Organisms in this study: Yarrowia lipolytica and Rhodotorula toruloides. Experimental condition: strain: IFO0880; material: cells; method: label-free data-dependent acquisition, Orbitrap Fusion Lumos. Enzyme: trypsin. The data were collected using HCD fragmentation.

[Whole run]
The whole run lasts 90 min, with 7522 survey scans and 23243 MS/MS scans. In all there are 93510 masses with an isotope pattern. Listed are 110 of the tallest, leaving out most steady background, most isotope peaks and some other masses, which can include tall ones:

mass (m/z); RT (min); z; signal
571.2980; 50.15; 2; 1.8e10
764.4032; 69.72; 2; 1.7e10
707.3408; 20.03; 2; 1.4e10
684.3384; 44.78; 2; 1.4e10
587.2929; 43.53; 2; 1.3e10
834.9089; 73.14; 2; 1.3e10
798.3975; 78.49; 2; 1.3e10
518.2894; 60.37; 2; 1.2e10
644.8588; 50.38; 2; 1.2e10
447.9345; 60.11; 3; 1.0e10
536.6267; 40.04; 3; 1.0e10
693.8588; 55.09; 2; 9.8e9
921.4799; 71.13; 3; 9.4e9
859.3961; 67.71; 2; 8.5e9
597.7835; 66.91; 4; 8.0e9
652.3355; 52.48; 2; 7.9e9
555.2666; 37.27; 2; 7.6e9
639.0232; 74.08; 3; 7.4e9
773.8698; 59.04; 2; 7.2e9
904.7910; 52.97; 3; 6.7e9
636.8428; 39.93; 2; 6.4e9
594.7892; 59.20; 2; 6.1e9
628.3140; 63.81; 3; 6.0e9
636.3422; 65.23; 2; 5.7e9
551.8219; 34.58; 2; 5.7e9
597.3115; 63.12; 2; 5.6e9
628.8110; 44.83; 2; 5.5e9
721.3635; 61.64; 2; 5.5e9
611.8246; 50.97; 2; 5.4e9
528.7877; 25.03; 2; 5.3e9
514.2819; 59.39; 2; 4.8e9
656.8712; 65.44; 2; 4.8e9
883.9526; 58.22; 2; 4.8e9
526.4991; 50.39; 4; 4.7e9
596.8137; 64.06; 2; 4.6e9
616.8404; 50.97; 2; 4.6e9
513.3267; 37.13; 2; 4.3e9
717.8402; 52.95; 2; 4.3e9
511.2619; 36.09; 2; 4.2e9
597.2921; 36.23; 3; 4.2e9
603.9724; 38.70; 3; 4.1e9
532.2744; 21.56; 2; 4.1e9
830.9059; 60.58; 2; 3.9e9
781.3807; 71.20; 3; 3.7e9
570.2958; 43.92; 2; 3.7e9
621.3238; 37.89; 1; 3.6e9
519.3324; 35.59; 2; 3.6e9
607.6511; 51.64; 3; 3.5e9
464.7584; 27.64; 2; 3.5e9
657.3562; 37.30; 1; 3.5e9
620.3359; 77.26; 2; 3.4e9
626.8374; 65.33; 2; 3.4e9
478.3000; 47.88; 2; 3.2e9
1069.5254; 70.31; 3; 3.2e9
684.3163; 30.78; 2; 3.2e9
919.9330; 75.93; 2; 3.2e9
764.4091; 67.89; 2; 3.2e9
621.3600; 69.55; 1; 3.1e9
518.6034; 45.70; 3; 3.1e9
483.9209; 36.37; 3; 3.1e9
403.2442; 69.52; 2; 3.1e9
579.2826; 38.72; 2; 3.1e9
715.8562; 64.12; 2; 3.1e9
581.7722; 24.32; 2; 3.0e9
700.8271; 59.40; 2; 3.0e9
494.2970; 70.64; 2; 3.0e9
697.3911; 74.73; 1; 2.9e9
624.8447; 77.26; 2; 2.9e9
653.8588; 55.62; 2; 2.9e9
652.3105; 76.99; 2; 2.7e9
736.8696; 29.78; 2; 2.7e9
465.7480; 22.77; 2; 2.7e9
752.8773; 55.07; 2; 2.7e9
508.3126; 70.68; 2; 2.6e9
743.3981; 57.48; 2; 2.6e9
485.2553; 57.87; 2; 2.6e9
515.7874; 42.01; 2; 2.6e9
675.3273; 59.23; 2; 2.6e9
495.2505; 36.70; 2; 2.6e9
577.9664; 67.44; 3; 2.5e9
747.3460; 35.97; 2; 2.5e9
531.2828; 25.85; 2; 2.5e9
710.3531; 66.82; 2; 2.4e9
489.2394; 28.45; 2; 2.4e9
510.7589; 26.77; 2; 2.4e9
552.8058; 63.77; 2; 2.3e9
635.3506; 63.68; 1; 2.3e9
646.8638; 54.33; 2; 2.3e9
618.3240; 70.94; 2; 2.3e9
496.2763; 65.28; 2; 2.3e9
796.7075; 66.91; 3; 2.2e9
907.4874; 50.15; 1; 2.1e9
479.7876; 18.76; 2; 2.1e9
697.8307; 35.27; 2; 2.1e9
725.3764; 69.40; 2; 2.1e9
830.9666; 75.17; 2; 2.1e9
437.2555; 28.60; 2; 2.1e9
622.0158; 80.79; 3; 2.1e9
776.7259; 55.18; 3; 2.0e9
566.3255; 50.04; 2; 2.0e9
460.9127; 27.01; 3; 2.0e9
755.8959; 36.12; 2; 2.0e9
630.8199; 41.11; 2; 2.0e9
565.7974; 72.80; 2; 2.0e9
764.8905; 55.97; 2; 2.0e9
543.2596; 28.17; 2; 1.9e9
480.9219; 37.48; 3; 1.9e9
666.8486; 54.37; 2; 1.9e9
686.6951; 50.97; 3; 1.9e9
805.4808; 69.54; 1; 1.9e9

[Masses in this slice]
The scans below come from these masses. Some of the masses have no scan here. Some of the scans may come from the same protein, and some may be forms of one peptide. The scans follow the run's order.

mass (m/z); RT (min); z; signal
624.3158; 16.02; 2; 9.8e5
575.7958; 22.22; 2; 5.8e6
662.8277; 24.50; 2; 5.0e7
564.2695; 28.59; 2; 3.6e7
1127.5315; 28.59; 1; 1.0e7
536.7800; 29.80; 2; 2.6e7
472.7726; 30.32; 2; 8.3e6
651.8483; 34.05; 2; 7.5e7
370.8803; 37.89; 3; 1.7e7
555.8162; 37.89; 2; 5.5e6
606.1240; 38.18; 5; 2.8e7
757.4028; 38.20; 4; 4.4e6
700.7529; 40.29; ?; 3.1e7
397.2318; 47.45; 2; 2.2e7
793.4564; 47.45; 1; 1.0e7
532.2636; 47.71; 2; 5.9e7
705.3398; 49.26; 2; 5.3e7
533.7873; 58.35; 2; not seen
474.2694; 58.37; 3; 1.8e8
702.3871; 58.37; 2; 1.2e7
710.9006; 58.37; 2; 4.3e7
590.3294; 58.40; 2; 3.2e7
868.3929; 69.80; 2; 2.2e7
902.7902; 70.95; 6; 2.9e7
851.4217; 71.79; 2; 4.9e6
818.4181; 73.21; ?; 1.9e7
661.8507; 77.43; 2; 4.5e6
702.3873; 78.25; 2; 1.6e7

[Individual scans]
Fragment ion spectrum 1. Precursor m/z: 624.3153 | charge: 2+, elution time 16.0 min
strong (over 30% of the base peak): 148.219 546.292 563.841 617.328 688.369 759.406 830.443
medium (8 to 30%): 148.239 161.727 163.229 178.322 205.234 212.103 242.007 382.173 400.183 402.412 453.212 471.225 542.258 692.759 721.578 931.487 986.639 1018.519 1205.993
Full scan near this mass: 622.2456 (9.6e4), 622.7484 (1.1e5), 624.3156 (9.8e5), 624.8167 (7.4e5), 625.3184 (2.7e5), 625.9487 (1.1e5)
Peaks accounted for: 546.292 y6, 617.328 y7, 688.369 y8, 759.406 y9, 830.443 y10, 931.487 y11, 1018.519 y12, 212.103 b3-H2O, 400.183 b5-H2O, 471.225 b6-H2O, 542.258 b7-H2O
Peptide call: ASASTAAAAPGSASK [99%]
From: Citrate synthase (FGENESH: predicted gene_15.240, A0A0K3CQ20)

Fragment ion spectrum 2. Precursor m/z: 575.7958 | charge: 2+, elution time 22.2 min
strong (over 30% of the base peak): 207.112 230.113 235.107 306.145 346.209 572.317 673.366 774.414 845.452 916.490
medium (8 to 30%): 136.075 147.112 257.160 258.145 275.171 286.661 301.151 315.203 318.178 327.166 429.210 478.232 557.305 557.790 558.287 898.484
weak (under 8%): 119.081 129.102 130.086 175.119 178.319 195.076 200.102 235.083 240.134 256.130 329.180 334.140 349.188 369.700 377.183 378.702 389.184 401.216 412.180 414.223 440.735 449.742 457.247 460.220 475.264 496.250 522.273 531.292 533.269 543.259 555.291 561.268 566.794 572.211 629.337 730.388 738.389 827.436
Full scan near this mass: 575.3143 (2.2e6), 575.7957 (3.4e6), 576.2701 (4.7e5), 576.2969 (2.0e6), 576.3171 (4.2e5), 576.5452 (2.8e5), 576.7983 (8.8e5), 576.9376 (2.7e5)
Peaks accounted for: 175.119 y1, 475.264 y5, 572.317 y6, 286.661 y6^2+, 673.366 y7, 774.414 y8, 845.452 y9, 916.490 y10, 235.107 b2, 306.145 b3, 377.183 b4, 478.232 b5, 401.216 y4-NH3, 555.291 y6-NH3, 378.702 y8-H2O^2+, 827.436 y9-H2O, 414.223 y9-H2O^2+, 898.484 y10-H2O, 449.742 y10-H2O^2+, 460.220 b5-H2O, 561.268 b6-H2O, 207.112 a2, 349.188 a4, 566.794 precursor-H2O^2+, 230.113 GTA internal, 256.130 TPG internal, 301.151 GTAA internal, 327.166 PGTA internal, 136.075 imm(Y)
Peptide call: AYAATTPGTAAR [99%]
From: Citrate synthase (FGENESH: predicted gene_15.240, A0A0K3CQ20)

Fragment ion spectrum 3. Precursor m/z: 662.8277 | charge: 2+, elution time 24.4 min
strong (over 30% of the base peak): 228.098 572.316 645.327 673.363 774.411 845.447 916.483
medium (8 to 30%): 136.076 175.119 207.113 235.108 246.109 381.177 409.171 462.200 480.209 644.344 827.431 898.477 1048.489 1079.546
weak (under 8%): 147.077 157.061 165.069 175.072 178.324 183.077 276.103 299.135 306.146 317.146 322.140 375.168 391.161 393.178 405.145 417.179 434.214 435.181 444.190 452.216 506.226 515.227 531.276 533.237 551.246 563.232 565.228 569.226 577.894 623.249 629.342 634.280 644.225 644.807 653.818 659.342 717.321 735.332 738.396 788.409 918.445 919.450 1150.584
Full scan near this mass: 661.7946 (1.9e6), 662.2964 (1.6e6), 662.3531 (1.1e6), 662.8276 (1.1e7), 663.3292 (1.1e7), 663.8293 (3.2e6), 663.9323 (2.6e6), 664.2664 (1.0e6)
Compared with scan 2, the neutral mass is about 174.06 Da heavier. The peaks in common include that scan's y1, y6, y7, y8, y9 and y10. Moved by the same mass: scan 2's b2 to 409.171 (b4 here), b3 to 480.209 (b5 here), b4 to 551.246 (b6 here).
Peaks accounted for: 175.119 y1, 572.316 y6, 673.363 y7, 774.411 y8, 845.447 y9, 916.483 y10, 1079.546 y11, 1150.584 y12, 175.072 b2, 246.109 b3, 409.171 b4, 480.209 b5, 551.246 b6, 827.431 y9-H2O, 898.477 y10-H2O, 531.276 y11-H2O^2+, 157.061 b2-H2O, 228.098 b3-H2O, 391.161 b4-H2O, 462.200 b5-H2O, 533.237 b6-H2O, 634.280 b7-H2O, 735.332 b8-H2O, 147.077 a2, 381.177 a4, 452.216 a5, 653.818 precursor-H2O^2+, 207.113 AY-CO internal, 235.108 AY internal, 306.146 AYA internal, 322.140 SAY internal, 393.178 SAYA internal, 136.076 imm(Y)
Peptide call: SSAYAATTPGTAAR [99%]
From: Citrate synthase (FGENESH: predicted gene_15.240, A0A0K3CQ20)

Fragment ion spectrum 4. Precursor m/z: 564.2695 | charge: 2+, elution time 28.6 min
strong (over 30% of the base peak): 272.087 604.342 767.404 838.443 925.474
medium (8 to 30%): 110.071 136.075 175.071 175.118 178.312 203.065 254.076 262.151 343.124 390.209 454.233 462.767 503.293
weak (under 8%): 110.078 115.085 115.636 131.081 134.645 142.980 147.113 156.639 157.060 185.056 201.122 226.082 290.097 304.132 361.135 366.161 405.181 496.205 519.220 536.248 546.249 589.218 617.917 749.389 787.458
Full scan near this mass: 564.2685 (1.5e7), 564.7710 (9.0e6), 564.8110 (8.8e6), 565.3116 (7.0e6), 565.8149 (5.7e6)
Peaks accounted for: 175.118 y1, 262.151 y2, 390.209 y3, 503.293 y4, 604.342 y5, 767.404 y6, 838.443 y7, 925.474 y8, 203.065 b2, 290.097 b3, 361.135 b4, 749.389 y6-H2O, 454.233 y8-H2O^2+, 185.056 b2-H2O, 272.087 b3-H2O, 343.124 b4-H2O, 175.071 a2, 136.075 imm(Y)
Peptide call: DSSAYTLQSR [99%]
From: Uncharacterized protein (FGENESH: predicted gene_12.69, A0A0K3CM61)

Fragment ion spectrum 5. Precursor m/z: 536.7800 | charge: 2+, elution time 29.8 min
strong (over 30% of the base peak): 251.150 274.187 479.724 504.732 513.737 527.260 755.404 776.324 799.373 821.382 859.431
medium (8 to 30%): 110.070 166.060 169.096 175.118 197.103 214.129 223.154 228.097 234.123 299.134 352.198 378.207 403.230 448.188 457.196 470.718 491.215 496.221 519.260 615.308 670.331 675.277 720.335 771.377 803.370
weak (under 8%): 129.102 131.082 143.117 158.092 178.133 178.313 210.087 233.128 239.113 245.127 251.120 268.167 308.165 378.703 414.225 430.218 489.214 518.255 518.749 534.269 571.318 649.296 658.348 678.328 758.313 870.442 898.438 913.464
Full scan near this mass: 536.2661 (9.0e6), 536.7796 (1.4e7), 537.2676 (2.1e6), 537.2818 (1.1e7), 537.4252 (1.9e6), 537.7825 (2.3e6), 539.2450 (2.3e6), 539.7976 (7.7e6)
Peaks accounted for: 175.118 y1, 274.187 y2, 403.230 y3, 518.255 y4, 615.308 y5, 859.431 y7, 430.218 y7^2+, 214.129 b2, 670.331 b6, 799.373 b7, 898.438 b8, 158.092 y1-NH3, 251.120 y4-NH3^2+, 197.103 b2-NH3, 771.377 a7, 870.442 a8
Peptide call: GRPFPDEVR [99%]
From: Peptidyl-prolyl cis-trans isomerase (Rt10032_c07g3300, A0A511KFZ2)

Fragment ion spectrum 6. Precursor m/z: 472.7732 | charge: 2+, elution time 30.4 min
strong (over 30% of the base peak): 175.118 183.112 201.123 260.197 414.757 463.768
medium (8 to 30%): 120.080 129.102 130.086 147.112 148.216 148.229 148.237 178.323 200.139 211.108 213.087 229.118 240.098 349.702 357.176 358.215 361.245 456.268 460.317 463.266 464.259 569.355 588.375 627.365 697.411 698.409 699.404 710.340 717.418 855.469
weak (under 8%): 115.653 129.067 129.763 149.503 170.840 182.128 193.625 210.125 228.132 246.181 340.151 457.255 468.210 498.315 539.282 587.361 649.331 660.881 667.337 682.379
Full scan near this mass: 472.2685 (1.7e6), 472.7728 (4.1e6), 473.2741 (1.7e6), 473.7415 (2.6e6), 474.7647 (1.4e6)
Peaks accounted for: 147.112 y1, 260.197 y2, 361.245 y3, 460.317 y4, 588.375 y5, 717.418 y6, 228.132 b2, 357.176 b3, 129.102 y1-H2O, 130.086 y1-NH3, 699.404 y6-H2O, 210.125 b2-H2O, 211.108 b2-NH3, 340.151 b3-NH3, 468.210 b4-NH3, 667.337 b6-H2O, 200.139 a2, 463.768 precursor-H2O^2+, 464.259 precursor-NH3^2+
Peptide call: QVEQVTLK [95%]
From: Citrate synthase (FGENESH: predicted gene_15.240, A0A0K3CQ20)

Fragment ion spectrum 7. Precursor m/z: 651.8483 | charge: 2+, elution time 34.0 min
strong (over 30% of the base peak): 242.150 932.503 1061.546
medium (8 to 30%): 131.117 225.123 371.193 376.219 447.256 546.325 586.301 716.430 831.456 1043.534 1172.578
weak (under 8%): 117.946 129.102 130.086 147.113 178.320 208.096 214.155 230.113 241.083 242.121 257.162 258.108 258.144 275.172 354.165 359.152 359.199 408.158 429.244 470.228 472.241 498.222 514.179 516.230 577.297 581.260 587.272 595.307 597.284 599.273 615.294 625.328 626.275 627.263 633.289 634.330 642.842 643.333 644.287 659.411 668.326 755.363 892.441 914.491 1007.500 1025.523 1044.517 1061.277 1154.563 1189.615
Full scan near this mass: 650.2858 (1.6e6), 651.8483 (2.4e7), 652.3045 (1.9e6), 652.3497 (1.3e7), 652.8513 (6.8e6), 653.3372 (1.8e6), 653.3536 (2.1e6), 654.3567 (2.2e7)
Peaks accounted for: 147.113 y1, 275.172 y2, 376.219 y3, 447.256 y4, 546.325 y5, 659.411 y6, 716.430 y7, 831.456 y8, 932.503 y9, 1061.546 y10, 1189.615 y11, 595.307 y11^2+, 242.150 b2, 371.193 b3, 472.241 b4, 587.272 b5, 644.287 b6, 129.102 y1-H2O, 130.086 y1-NH3, 257.162 y2-H2O, 258.144 y2-NH3, 429.244 y4-H2O, 914.491 y9-H2O, 1043.534 y10-H2O, 1044.517 y10-NH3, 1172.578 y11-NH3, 586.301 y11-H2O^2+, 225.123 b2-NH3, 354.165 b3-NH3, 626.275 b6-H2O, 627.263 b6-NH3, 214.155 a2, 642.842 precursor-H2O^2+, 643.333 precursor-NH3^2+, 230.113 TQ internal, 258.108 QE internal
Peptide call: LQETDGIVATQK [99%]
From: Uncharacterized protein (FGENESH: predicted gene_12.69, A0A0K3CM61)

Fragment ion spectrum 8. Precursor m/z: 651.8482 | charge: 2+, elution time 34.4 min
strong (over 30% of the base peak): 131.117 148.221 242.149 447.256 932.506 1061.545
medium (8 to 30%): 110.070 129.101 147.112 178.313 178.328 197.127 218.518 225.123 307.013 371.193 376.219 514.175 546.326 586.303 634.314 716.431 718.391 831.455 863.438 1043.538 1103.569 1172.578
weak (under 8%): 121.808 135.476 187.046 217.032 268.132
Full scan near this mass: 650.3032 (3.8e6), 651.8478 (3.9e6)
Same precursor as scan 7 and at about the same time. Shared peaks include scan 7's y1, y3, y4, y5, y7, y8, y9 and y10.
Peaks accounted for: 147.112 y1, 376.219 y3, 447.256 y4, 546.326 y5, 716.431 y7, 831.455 y8, 932.506 y9, 1061.545 y10, 242.149 b2, 371.193 b3, 129.101 y1-H2O, 1043.538 y10-H2O, 1172.578 y11-NH3, 586.303 y11-H2O^2+, 225.123 b2-NH3
Peptide call: LQETDGIVATQK [99%]
From: Uncharacterized protein (FGENESH: predicted gene_12.69, A0A0K3CM61)

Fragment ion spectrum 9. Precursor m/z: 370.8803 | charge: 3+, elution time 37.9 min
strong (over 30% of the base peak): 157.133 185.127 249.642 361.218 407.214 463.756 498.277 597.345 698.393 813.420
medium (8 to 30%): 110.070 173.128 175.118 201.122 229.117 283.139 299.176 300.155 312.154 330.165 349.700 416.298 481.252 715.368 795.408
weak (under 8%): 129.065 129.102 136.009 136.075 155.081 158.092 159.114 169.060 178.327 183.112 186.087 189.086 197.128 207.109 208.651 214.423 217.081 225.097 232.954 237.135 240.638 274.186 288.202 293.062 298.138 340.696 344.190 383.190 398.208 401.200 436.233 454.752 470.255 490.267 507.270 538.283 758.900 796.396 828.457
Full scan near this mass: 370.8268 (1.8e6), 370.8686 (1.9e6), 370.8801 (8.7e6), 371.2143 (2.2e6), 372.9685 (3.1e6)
Peaks accounted for: 175.118 y1, 274.186 y2, 361.218 y3, 498.277 y4, 249.642 y4^2+, 597.345 y5, 299.176 y5^2+, 698.393 y6, 349.700 y6^2+, 813.420 y7, 407.214 y7^2+, 463.756 y8^2+, 185.127 b2, 158.092 y1-NH3, 344.190 y3-NH3, 481.252 y4-NH3, 240.638 y4-H2O^2+, 340.696 y6-H2O^2+, 795.408 y7-H2O, 796.396 y7-NH3, 398.208 y7-H2O^2+, 454.752 y8-H2O^2+, 490.267 y9-H2O^2+, 157.133 a2, 173.128 TV-CO internal, 183.112 TV-H2O internal, 189.086 DT-CO internal, 201.122 TV internal, 217.081 DT internal, 225.097 HS internal, 229.117 LD internal, 237.135 VH internal, 300.155 ALD internal, 312.154 LDT-H2O internal, 330.165 LDT internal, 401.200 ALDT internal, 110.070 imm(H)
Peptide call: LALDTVHSVR [99%]
From: Proteophosphoglycan 5 (AAT19DRAFT_9483, A0A2T0A2B0)

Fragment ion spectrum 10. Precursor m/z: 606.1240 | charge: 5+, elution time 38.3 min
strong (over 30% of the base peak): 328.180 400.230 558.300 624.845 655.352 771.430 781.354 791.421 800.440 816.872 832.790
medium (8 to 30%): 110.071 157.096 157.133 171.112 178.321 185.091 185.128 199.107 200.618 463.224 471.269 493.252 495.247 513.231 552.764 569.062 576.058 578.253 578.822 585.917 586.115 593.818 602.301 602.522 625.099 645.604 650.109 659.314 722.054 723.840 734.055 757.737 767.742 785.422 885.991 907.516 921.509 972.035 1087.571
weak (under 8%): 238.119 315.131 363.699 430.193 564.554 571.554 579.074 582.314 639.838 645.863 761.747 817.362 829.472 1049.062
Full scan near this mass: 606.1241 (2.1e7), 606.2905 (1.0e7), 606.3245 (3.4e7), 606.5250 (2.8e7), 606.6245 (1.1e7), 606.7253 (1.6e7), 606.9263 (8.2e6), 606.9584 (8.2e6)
Peaks accounted for: 400.230 y4, 200.618 y4^2+, 471.269 y5, 558.300 y6, 655.352 y7, 328.180 y7^2+, 363.699 y8^2+, 771.430 y23^3+, 800.440 y24^3+, 832.790 y25^3+, 585.917 y30^5+, 199.107 b2, 430.193 b5, 722.054 b22^3+, 767.742 b23^3+, 791.421 b24^3+, 513.231 b6-H2O, 171.112 a2, 602.522 precursor-H2O^5+, 157.096 PS-CO internal, 157.133 AL-CO internal, 185.091 PS internal, 185.128 AL internal, 110.071 imm(H), 586.115 y30^5+ M+1
Peptide call: TPSGSTPSPALAPRPPPRPPTTHAPSAPAGR [90%]
From: mitogen-activated protein kinase kinase (AAT19DRAFT_15073, A0A2T0A9M0)

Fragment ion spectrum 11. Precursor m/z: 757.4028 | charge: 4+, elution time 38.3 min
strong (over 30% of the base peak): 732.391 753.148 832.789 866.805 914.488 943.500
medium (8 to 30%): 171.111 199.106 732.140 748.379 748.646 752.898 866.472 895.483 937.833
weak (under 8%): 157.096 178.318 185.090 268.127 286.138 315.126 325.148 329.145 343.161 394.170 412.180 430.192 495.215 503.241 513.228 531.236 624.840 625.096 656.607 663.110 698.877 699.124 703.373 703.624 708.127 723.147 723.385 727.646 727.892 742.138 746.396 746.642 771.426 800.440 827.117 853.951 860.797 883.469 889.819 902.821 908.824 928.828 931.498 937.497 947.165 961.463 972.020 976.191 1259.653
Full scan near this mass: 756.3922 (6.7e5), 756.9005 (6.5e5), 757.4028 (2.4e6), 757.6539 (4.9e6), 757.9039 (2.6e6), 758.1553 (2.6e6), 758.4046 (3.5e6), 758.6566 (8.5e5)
Same neutral mass as scan 10, at another charge and at about the same time. The peaks in common include that scan's b2, b5, y23^3+, y24^3+ and y25^3+.
Peaks accounted for: 1259.653 y13, 853.951 y17^2+, 771.426 y23^3+, 800.440 y24^3+, 832.789 y25^3+, 866.472 y26^3+, 895.483 y27^3+, 914.488 y28^3+, 943.500 y29^3+, 732.140 y30^4+, 199.106 b2, 286.138 b3, 343.161 b4, 430.192 b5, 531.236 b6, 972.020 y19-NH3^2+, 268.127 b3-H2O, 325.148 b4-H2O, 412.180 b5-H2O, 513.228 b6-H2O, 171.111 a2, 503.241 a6, 752.898 precursor-H2O^4+, 753.148 precursor-NH3^4+, 157.096 PS-CO internal, 185.090 PS internal, 329.145 PSGS internal, 732.391 y30^4+ M+1, 866.805 y26^3+ M+1
Peptide call: TPSGSTPSPALAPRPPPRPPTTHAPSAPAGR [90%]
From: mitogen-activated protein kinase kinase (AAT19DRAFT_15073, A0A2T0A9M0)

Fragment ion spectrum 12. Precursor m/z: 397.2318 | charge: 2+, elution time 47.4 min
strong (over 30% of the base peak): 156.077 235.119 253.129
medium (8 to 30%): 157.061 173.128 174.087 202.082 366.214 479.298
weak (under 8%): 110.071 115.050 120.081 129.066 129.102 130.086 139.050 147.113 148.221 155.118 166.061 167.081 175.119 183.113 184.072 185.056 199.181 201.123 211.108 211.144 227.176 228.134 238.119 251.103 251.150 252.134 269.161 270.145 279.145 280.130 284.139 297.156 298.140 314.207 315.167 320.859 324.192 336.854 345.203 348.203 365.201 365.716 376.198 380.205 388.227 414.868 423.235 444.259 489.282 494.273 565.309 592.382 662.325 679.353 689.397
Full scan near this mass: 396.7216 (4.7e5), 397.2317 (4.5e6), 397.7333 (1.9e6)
Peaks accounted for: 156.077 y1, 253.129 y2, 366.214 y3, 479.298 y4, 592.382 y5, 202.082 b2, 315.167 b3, 235.119 y2-H2O, 348.203 y3-H2O, 184.072 b2-H2O, 185.056 b2-NH3, 297.156 b3-H2O, 298.140 b3-NH3, 174.087 a2, 388.227 precursor-H2O^2+, 173.128 SI-CO internal, 183.113 SI-H2O internal, 199.181 IL-CO internal, 201.123 SI internal, 211.144 LP internal, 227.176 IL internal, 314.207 SIL internal, 110.071 imm(H)
Peptide call: NSILLPH [98%]
From: 40S ribosomal protein s5 (Rt10032_c05g2268, A0A511KD00)

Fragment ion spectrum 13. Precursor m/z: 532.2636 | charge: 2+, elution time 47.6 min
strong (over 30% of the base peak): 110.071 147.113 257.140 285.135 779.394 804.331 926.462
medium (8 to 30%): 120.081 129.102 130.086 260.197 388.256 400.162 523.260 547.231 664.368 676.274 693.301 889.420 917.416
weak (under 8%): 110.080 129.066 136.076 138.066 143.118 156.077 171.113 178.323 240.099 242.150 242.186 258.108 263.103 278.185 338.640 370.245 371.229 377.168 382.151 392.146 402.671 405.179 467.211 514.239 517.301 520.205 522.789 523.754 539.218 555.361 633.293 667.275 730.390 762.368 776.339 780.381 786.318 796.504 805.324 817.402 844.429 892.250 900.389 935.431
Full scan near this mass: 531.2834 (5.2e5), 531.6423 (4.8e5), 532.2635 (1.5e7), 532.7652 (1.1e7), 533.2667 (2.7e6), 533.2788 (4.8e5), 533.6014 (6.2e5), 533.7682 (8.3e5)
Peaks accounted for: 147.113 y1, 260.197 y2, 388.256 y3, 517.301 y4, 664.368 y5, 779.394 y6, 926.462 y7, 285.135 b2, 400.162 b3, 547.231 b4, 676.274 b5, 338.640 b5^2+, 804.331 b6, 402.671 b6^2+, 917.416 b7, 129.102 y1-H2O, 130.086 y1-NH3, 242.186 y2-H2O, 370.245 y3-H2O, 371.229 y3-NH3, 762.368 y6-NH3, 382.151 b3-H2O, 786.318 b6-H2O, 900.389 b7-NH3, 257.140 a2, 776.339 a6, 889.420 a7, 523.260 precursor-H2O^2+, 523.754 precursor-NH3^2+, 240.099 EQ-H2O internal, 242.150 QL internal, 258.108 EQ internal, 263.103 FD internal, 392.146 DFE internal, 405.179 FEQ internal, 520.205 DFEQ internal, 539.218 FDFE internal, 110.071 imm(H), 120.081 imm(F)
Peptide call: HFDFEQLK [99%]
From: Protein DOM34 homolog (FGENESH: predicted gene_9.359, A0A0K3CKD3)

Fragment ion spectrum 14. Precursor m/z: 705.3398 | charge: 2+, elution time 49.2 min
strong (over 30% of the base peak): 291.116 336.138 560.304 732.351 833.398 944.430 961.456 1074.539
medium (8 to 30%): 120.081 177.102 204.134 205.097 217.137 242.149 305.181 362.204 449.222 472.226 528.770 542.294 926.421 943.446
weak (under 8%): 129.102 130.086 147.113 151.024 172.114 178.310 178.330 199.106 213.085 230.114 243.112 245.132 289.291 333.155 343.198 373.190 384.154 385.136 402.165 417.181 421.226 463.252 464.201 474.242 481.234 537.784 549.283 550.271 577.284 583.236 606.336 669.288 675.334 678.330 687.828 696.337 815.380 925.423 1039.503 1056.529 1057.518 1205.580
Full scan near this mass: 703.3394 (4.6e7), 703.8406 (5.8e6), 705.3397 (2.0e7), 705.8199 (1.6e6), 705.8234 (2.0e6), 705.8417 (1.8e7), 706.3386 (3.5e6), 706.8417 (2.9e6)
Peaks accounted for: 147.113 y1, 204.134 y2, 305.181 y3, 362.204 y4, 463.252 y5, 560.304 y6, 675.334 y7, 732.351 y8, 833.398 y9, 961.456 y10, 481.234 y10^2+, 1074.539 y11, 1205.580 y12, 205.097 b2, 336.138 b3, 449.222 b4, 577.284 b5, 678.330 b6, 129.102 y1-H2O, 130.086 y1-NH3, 542.294 y6-H2O, 815.380 y9-H2O, 943.446 y10-H2O, 944.430 y10-NH3, 472.226 y10-H2O^2+, 1056.529 y11-H2O, 1057.518 y11-NH3, 528.770 y11-H2O^2+, 177.102 a2, 421.226 a4, 549.283 a5, 696.337 precursor-H2O^2+, 199.106 PT internal, 213.085 DP internal, 217.137 MI-CO internal, 230.114 QT internal, 242.149 IQ internal, 245.132 MI internal, 343.198 IQT internal, 373.190 MIQ internal, 402.165 QTGD internal, 120.081 imm(F)
Peptide call: GFMIQTGDPTGTGK [99%]
From: Peptidyl-prolyl cis-trans isomerase (Rt10032_c07g3300, A0A511KFZ2)

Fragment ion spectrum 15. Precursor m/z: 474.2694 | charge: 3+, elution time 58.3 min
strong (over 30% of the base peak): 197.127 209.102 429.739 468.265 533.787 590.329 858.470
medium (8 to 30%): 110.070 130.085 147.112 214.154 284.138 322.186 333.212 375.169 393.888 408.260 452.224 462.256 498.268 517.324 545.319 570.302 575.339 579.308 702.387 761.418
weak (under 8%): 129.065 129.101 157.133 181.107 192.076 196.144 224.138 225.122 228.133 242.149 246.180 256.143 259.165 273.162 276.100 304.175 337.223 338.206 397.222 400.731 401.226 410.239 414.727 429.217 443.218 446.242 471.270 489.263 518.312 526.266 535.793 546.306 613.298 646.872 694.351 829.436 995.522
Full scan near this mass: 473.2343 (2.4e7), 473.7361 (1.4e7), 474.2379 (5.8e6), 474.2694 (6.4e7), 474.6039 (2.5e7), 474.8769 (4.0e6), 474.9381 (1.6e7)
Peaks accounted for: 147.112 y1, 246.180 y2, 333.212 y3, 462.256 y4, 575.339 y5, 761.418 y6, 858.470 y7, 429.739 y7^2+, 995.522 y8, 498.268 y8^2+, 533.787 y9^2+, 590.329 y10^2+, 393.888 y10^3+, 646.872 y11^2+, 242.149 b2, 129.101 y1-H2O, 130.085 y1-NH3, 489.263 y8-H2O^2+, 224.138 b2-H2O, 225.122 b2-NH3, 337.223 b3-H2O, 338.206 b3-NH3, 408.260 b4-H2O, 545.319 b5-H2O, 546.306 b5-NH3, 273.162 b5-H2O^2+, 829.436 b7-NH3, 414.727 b7-H2O^2+, 471.270 b8-H2O^2+, 535.793 b9-H2O^2+, 579.308 b10-H2O^2+, 214.154 a2, 468.265 precursor-H2O^3+, 181.107 AH-CO internal, 209.102 AH internal, 256.143 PW-CO internal, 284.138 PW internal, 322.186 LAH internal, 397.222 PWL internal, 526.266 PWLE internal, 613.298 PWLES internal, 110.070 imm(H)
Peptide call: QLLAHPWLESVK [99%]
From: mitogen-activated protein kinase kinase (AAT19DRAFT_15073, A0A2T0A9M0)

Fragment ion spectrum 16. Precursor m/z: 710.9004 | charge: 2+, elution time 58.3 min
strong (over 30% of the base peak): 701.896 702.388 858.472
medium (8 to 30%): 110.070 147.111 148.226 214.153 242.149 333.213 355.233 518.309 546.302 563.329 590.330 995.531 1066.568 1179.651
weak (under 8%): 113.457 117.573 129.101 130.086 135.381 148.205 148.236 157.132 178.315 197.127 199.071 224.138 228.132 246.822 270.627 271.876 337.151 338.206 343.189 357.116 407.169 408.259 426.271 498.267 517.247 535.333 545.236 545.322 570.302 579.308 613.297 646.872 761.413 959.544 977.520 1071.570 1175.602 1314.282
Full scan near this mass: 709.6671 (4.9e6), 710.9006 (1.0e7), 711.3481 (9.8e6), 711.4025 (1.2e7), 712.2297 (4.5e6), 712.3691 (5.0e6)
Same neutral mass as scan 15, at another charge and at about the same time. Recurring here: that scan's y1, y3, y6, y7, y8, y8^2+, y10^2+ and y11^2+.
Peaks accounted for: 147.111 y1, 333.213 y3, 761.413 y6, 858.472 y7, 995.531 y8, 498.267 y8^2+, 1066.568 y9, 1179.651 y10, 590.330 y10^2+, 646.872 y11^2+, 242.149 b2, 355.233 b3, 426.271 b4, 563.329 b5, 959.544 b8, 129.101 y1-H2O, 130.086 y1-NH3, 977.520 y8-H2O, 224.138 b2-H2O, 338.206 b3-NH3, 408.259 b4-H2O, 545.322 b5-H2O, 546.302 b5-NH3, 1071.570 b9-NH3, 579.308 b10-H2O^2+, 214.153 a2, 535.333 a5, 701.896 precursor-H2O^2+, 702.388 precursor-NH3^2+, 613.297 PWLES internal, 110.070 imm(H)
Peptide call: QLLAHPWLESVK [99%]
From: mitogen-activated protein kinase kinase (AAT19DRAFT_15073, A0A2T0A9M0)

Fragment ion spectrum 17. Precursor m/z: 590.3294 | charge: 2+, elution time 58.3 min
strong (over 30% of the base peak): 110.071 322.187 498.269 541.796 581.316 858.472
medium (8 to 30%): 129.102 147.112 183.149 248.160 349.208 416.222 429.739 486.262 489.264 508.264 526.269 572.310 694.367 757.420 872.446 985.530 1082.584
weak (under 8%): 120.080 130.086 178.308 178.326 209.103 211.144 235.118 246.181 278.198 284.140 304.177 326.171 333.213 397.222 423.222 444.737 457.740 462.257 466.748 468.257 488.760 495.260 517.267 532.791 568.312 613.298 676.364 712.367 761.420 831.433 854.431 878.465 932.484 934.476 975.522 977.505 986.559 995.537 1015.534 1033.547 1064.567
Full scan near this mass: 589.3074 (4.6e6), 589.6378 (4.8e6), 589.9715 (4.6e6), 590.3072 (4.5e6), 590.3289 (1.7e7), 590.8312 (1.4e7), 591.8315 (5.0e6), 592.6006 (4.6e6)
Compared with scan 16, the neutral mass is about 241.14 Da lighter. The two peak together, so the shorter may have broken off the longer in the ion source. The peaks in common include scan 16's y1, y3, y6, y7, y8 and y8^2+. Shifted by that mass: that scan's b5 to 322.187 (b3 here).
Peaks accounted for: 147.112 y1, 246.181 y2, 333.213 y3, 462.257 y4, 761.420 y6, 858.472 y7, 429.739 y7^2+, 995.537 y8, 498.269 y8^2+, 322.187 b3, 934.476 b8, 1033.547 b9, 129.102 y1-H2O, 130.086 y1-NH3, 489.264 y8-H2O^2+, 304.177 b3-H2O, 1015.534 b9-H2O, 209.103 AH internal, 235.118 HP internal, 284.140 PW internal, 397.222 PWL internal, 526.269 PWLE internal, 613.298 PWLES internal, 712.367 PWLESV internal, 110.071 imm(H)
Peptide call: LAHPWLESVK [99%]
From: mitogen-activated protein kinase kinase (AAT19DRAFT_15073, A0A2T0A9M0)

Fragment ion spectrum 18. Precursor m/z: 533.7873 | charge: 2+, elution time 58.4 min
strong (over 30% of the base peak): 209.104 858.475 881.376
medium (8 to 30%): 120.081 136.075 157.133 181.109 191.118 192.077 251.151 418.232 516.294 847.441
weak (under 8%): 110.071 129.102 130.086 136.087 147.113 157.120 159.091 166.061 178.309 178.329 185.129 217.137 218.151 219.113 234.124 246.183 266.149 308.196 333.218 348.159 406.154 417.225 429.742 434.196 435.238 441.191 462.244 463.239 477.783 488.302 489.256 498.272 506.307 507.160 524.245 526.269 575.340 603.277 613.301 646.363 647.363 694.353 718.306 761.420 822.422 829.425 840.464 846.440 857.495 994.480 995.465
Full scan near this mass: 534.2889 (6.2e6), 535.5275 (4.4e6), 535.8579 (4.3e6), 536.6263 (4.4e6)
Against scan 17, the neutral mass is about 113.08 Da lighter. Shared peaks include that scan's y1, y2, y3, y6, y7, y7^2+ and y8^2+. Moved by the same mass: scan 17's b3 to 209.104 (b2 here).
Peaks accounted for: 147.113 y1, 246.183 y2, 333.218 y3, 575.340 y5, 761.420 y6, 858.475 y7, 429.742 y7^2+, 498.272 y8^2+, 209.104 b2, 129.102 y1-H2O, 130.086 y1-NH3, 840.464 y7-H2O, 489.256 y8-H2O^2+, 181.109 a2, 526.269 PWLE internal, 613.301 PWLES internal, 110.071 imm(H), 159.091 imm(W)
Peptide call: AHPWLESVK [99%]
From: mitogen-activated protein kinase kinase (AAT19DRAFT_15073, A0A2T0A9M0)

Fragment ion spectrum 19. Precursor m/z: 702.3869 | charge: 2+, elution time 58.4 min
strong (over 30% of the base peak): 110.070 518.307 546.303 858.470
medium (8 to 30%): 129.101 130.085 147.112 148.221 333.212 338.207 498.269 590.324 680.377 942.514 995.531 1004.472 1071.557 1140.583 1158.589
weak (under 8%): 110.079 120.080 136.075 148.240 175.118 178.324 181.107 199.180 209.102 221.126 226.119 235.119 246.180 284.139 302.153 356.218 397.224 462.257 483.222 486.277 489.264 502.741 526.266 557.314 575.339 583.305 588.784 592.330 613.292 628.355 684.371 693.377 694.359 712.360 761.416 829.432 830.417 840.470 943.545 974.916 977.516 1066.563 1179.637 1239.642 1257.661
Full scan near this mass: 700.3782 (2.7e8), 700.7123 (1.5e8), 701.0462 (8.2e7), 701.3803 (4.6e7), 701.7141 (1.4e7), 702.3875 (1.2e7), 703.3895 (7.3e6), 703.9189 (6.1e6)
Relative to scan 16, the neutral mass is about 17.03 Da lighter. The peaks in common include that scan's y3, y6, y7, y8, y8^2+, y9, y10 and y10^2+. Moved by the same mass: scan 16's b3 to 338.207, b5 to 546.303, b8 to 942.514.
Peaks accounted for: 147.112 y1, 246.180 y2, 333.212 y3, 462.257 y4, 575.339 y5, 761.416 y6, 858.470 y7, 995.531 y8, 498.269 y8^2+, 1066.563 y9, 1179.637 y10, 590.324 y10^2+, 338.207 b3, 546.303 b5, 829.432 b7, 942.514 b8, 1071.557 b9, 1158.589 b10, 1257.661 b11, 129.101 y1-H2O, 130.085 y1-NH3, 840.470 y7-H2O, 977.516 y8-H2O, 489.264 y8-H2O^2+, 1140.583 b10-H2O, 1239.642 b11-H2O, 518.307 a5, 693.377 precursor-H2O^2+, 181.107 AH-CO internal, 209.102 AH internal, 235.119 HP internal, 284.139 PW internal, 397.224 PWL internal, 526.266 PWLE internal, 613.292 PWLES internal, 712.360 PWLESV internal, 110.070 imm(H)
Peptide call: [Gln->pyro-Glu]-QLLAHPWLESVK [99%]
From: mitogen-activated protein kinase kinase (AAT19DRAFT_15073, A0A2T0A9M0)

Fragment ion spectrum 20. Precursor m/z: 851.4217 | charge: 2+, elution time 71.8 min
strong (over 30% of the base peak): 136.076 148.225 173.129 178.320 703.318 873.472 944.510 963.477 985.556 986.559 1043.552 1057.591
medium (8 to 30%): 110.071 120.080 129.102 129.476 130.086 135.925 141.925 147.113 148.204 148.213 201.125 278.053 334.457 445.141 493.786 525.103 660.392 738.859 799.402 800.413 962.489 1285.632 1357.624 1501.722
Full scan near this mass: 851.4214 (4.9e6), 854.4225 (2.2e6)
Peaks accounted for: 147.113 y1, 873.472 y8, 944.510 y9, 1057.591 y10, 1285.632 y11, 1501.722 y13, 201.125 b2, 129.102 y1-H2O, 130.086 y1-NH3, 799.402 y14-NH3^2+, 173.129 a2, 445.141 SEC[Nethylmaleimide] internal
Peptide call: SISEC[Nethylmaleimide]LADELINAAK [90%]
From: 40S ribosomal protein s5 (Rt10032_c05g2268, A0A511KD00)

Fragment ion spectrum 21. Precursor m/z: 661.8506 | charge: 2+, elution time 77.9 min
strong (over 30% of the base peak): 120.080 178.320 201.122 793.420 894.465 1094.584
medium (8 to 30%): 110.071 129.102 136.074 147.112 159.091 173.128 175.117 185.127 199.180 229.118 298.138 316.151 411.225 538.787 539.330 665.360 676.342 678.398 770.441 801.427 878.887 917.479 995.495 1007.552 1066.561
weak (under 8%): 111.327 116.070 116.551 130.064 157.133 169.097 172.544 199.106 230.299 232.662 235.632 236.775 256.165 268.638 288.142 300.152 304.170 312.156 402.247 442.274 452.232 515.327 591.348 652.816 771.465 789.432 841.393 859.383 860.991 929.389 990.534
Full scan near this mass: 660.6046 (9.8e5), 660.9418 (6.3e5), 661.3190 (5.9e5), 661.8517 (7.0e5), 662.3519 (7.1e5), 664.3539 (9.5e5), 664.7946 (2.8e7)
Peaks accounted for: 175.117 y1, 402.247 y3, 515.327 y4, 678.398 y5, 793.420 y6, 894.465 y7, 1007.552 y8, 1094.584 y9, 229.118 b2, 316.151 b3, 990.534 y8-NH3, 538.787 y9-H2O^2+, 298.138 b3-H2O, 411.225 b4-H2O, 201.122 a2, 136.074 imm(Y)
Peptide call: DISLTDYIQVR [99%]
From: 40S ribosomal protein s5 (Rt10032_c05g2268, A0A511KD00)

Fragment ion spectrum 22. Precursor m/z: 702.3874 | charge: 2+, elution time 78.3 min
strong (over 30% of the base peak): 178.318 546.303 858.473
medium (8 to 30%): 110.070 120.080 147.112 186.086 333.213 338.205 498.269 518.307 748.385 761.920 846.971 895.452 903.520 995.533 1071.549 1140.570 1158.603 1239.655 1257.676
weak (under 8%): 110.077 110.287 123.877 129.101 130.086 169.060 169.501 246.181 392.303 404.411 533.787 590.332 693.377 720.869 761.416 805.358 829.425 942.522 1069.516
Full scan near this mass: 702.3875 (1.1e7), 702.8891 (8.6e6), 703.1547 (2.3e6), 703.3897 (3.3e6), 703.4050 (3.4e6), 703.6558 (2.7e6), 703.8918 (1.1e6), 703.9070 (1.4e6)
The same precursor as scan 19, but 20 min later. The peaks in common include scan 19's y1, y2, y3, y6, y7, y8, y8^2+ and y10^2+.
Peaks accounted for: 147.112 y1, 246.181 y2, 333.213 y3, 761.416 y6, 858.473 y7, 995.533 y8, 498.269 y8^2+, 533.787 y9^2+, 590.332 y10^2+, 338.205 b3, 546.303 b5, 829.425 b7, 942.522 b8, 1071.549 b9, 1158.603 b10, 1257.676 b11, 129.101 y1-H2O, 130.086 y1-NH3, 1140.570 b10-H2O, 1239.655 b11-H2O, 518.307 a5, 693.377 precursor-H2O^2+, 110.070 imm(H)
Peptide call: [Gln->pyro-Glu]-QLLAHPWLESVK [99%]
From: mitogen-activated protein kinase kinase (AAT19DRAFT_15073, A0A2T0A9M0)

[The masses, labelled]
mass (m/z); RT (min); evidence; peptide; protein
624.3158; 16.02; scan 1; ASASTAAAAPGSASK; Citrate synthase (A0A0K3CQ20)
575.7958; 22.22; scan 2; AYAATTPGTAAR; Citrate synthase (A0A0K3CQ20)
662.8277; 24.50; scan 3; SSAYAATTPGTAAR; Citrate synthase (A0A0K3CQ20)
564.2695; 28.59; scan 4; DSSAYTLQSR; Uncharacterized protein (A0A0K3CM61)
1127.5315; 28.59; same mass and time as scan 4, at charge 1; DSSAYTLQSR; Uncharacterized protein (A0A0K3CM61)
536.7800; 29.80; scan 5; GRPFPDEVR; Peptidyl-prolyl cis-trans isomerase (A0A511KFZ2)
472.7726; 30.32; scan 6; QVEQVTLK; Citrate synthase (A0A0K3CQ20)
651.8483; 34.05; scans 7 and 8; LQETDGIVATQK; Uncharacterized protein (A0A0K3CM61)
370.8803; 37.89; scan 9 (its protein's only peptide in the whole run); LALDTVHSVR; Proteophosphoglycan 5 (A0A2T0A2B0) (rests on one peptide)
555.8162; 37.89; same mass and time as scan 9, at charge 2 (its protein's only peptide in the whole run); LALDTVHSVR; Proteophosphoglycan 5 (A0A2T0A2B0) (rests on one peptide)
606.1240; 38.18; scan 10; TPSGSTPSPALAPRPPPRPPTTHAPSAPAGR; mitogen-activated protein kinase kinase (A0A2T0A9M0)
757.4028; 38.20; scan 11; TPSGSTPSPALAPRPPPRPPTTHAPSAPAGR; mitogen-activated protein kinase kinase (A0A2T0A9M0)
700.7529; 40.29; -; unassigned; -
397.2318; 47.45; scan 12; NSILLPH; 40S ribosomal protein s5 (A0A511KD00)
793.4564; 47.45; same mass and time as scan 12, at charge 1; NSILLPH; 40S ribosomal protein s5 (A0A511KD00)
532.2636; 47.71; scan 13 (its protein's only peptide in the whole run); HFDFEQLK; Protein DOM34 homolog (A0A0K3CKD3) (rests on one peptide)
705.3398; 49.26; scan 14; GFMIQTGDPTGTGK; Peptidyl-prolyl cis-trans isomerase (A0A511KFZ2)
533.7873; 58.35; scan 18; AHPWLESVK; mitogen-activated protein kinase kinase (A0A2T0A9M0)
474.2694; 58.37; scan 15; QLLAHPWLESVK; mitogen-activated protein kinase kinase (A0A2T0A9M0)
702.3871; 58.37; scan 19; [Gln->pyro-Glu]-QLLAHPWLESVK; mitogen-activated protein kinase kinase (A0A2T0A9M0)
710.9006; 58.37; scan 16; QLLAHPWLESVK; mitogen-activated protein kinase kinase (A0A2T0A9M0)
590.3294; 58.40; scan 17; LAHPWLESVK; mitogen-activated protein kinase kinase (A0A2T0A9M0)
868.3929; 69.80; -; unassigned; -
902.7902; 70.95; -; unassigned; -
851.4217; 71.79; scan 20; SISEC[Nethylmaleimide]LADELINAAK; 40S ribosomal protein s5 (A0A511KD00)
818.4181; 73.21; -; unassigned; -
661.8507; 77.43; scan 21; DISLTDYIQVR; 40S ribosomal protein s5 (A0A511KD00)
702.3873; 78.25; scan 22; [Gln->pyro-Glu]-QLLAHPWLESVK; mitogen-activated protein kinase kinase (A0A2T0A9M0)

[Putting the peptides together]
- Scans 1, 2, 3 and 6: 4 peptides of Citrate synthase (FGENESH: predicted gene_15.240, A0A0K3CQ20). These scans cover residues 766-773, 1425-1438 and 1468-1482 of its 1563 residues.
- Scans 4, 7 and 8: 2 peptides of Uncharacterized protein (FGENESH: predicted gene_12.69, A0A0K3CM61). These scans cover residues 13-22 and 305-316 of its 406 residues.
- Scans 5 and 14: 2 peptides of Peptidyl-prolyl cis-trans isomerase (Rt10032_c07g3300, A0A511KFZ2). These scans cover residues 48-61 and 68-76 of its 188 residues.
- Scans 10, 11, 15, 16, 17, 18, 19 and 22: 4 peptides of mitogen-activated protein kinase kinase (AAT19DRAFT_15073, A0A2T0A9M0). These scans cover residues 227-257 and 639-650 of its 679 residues.
- Scans 12, 20 and 21: 3 peptides of 40S ribosomal protein s5 (Rt10032_c05g2268, A0A511KD00). These scans cover residues 61-78 and 195-209 of its 231 residues.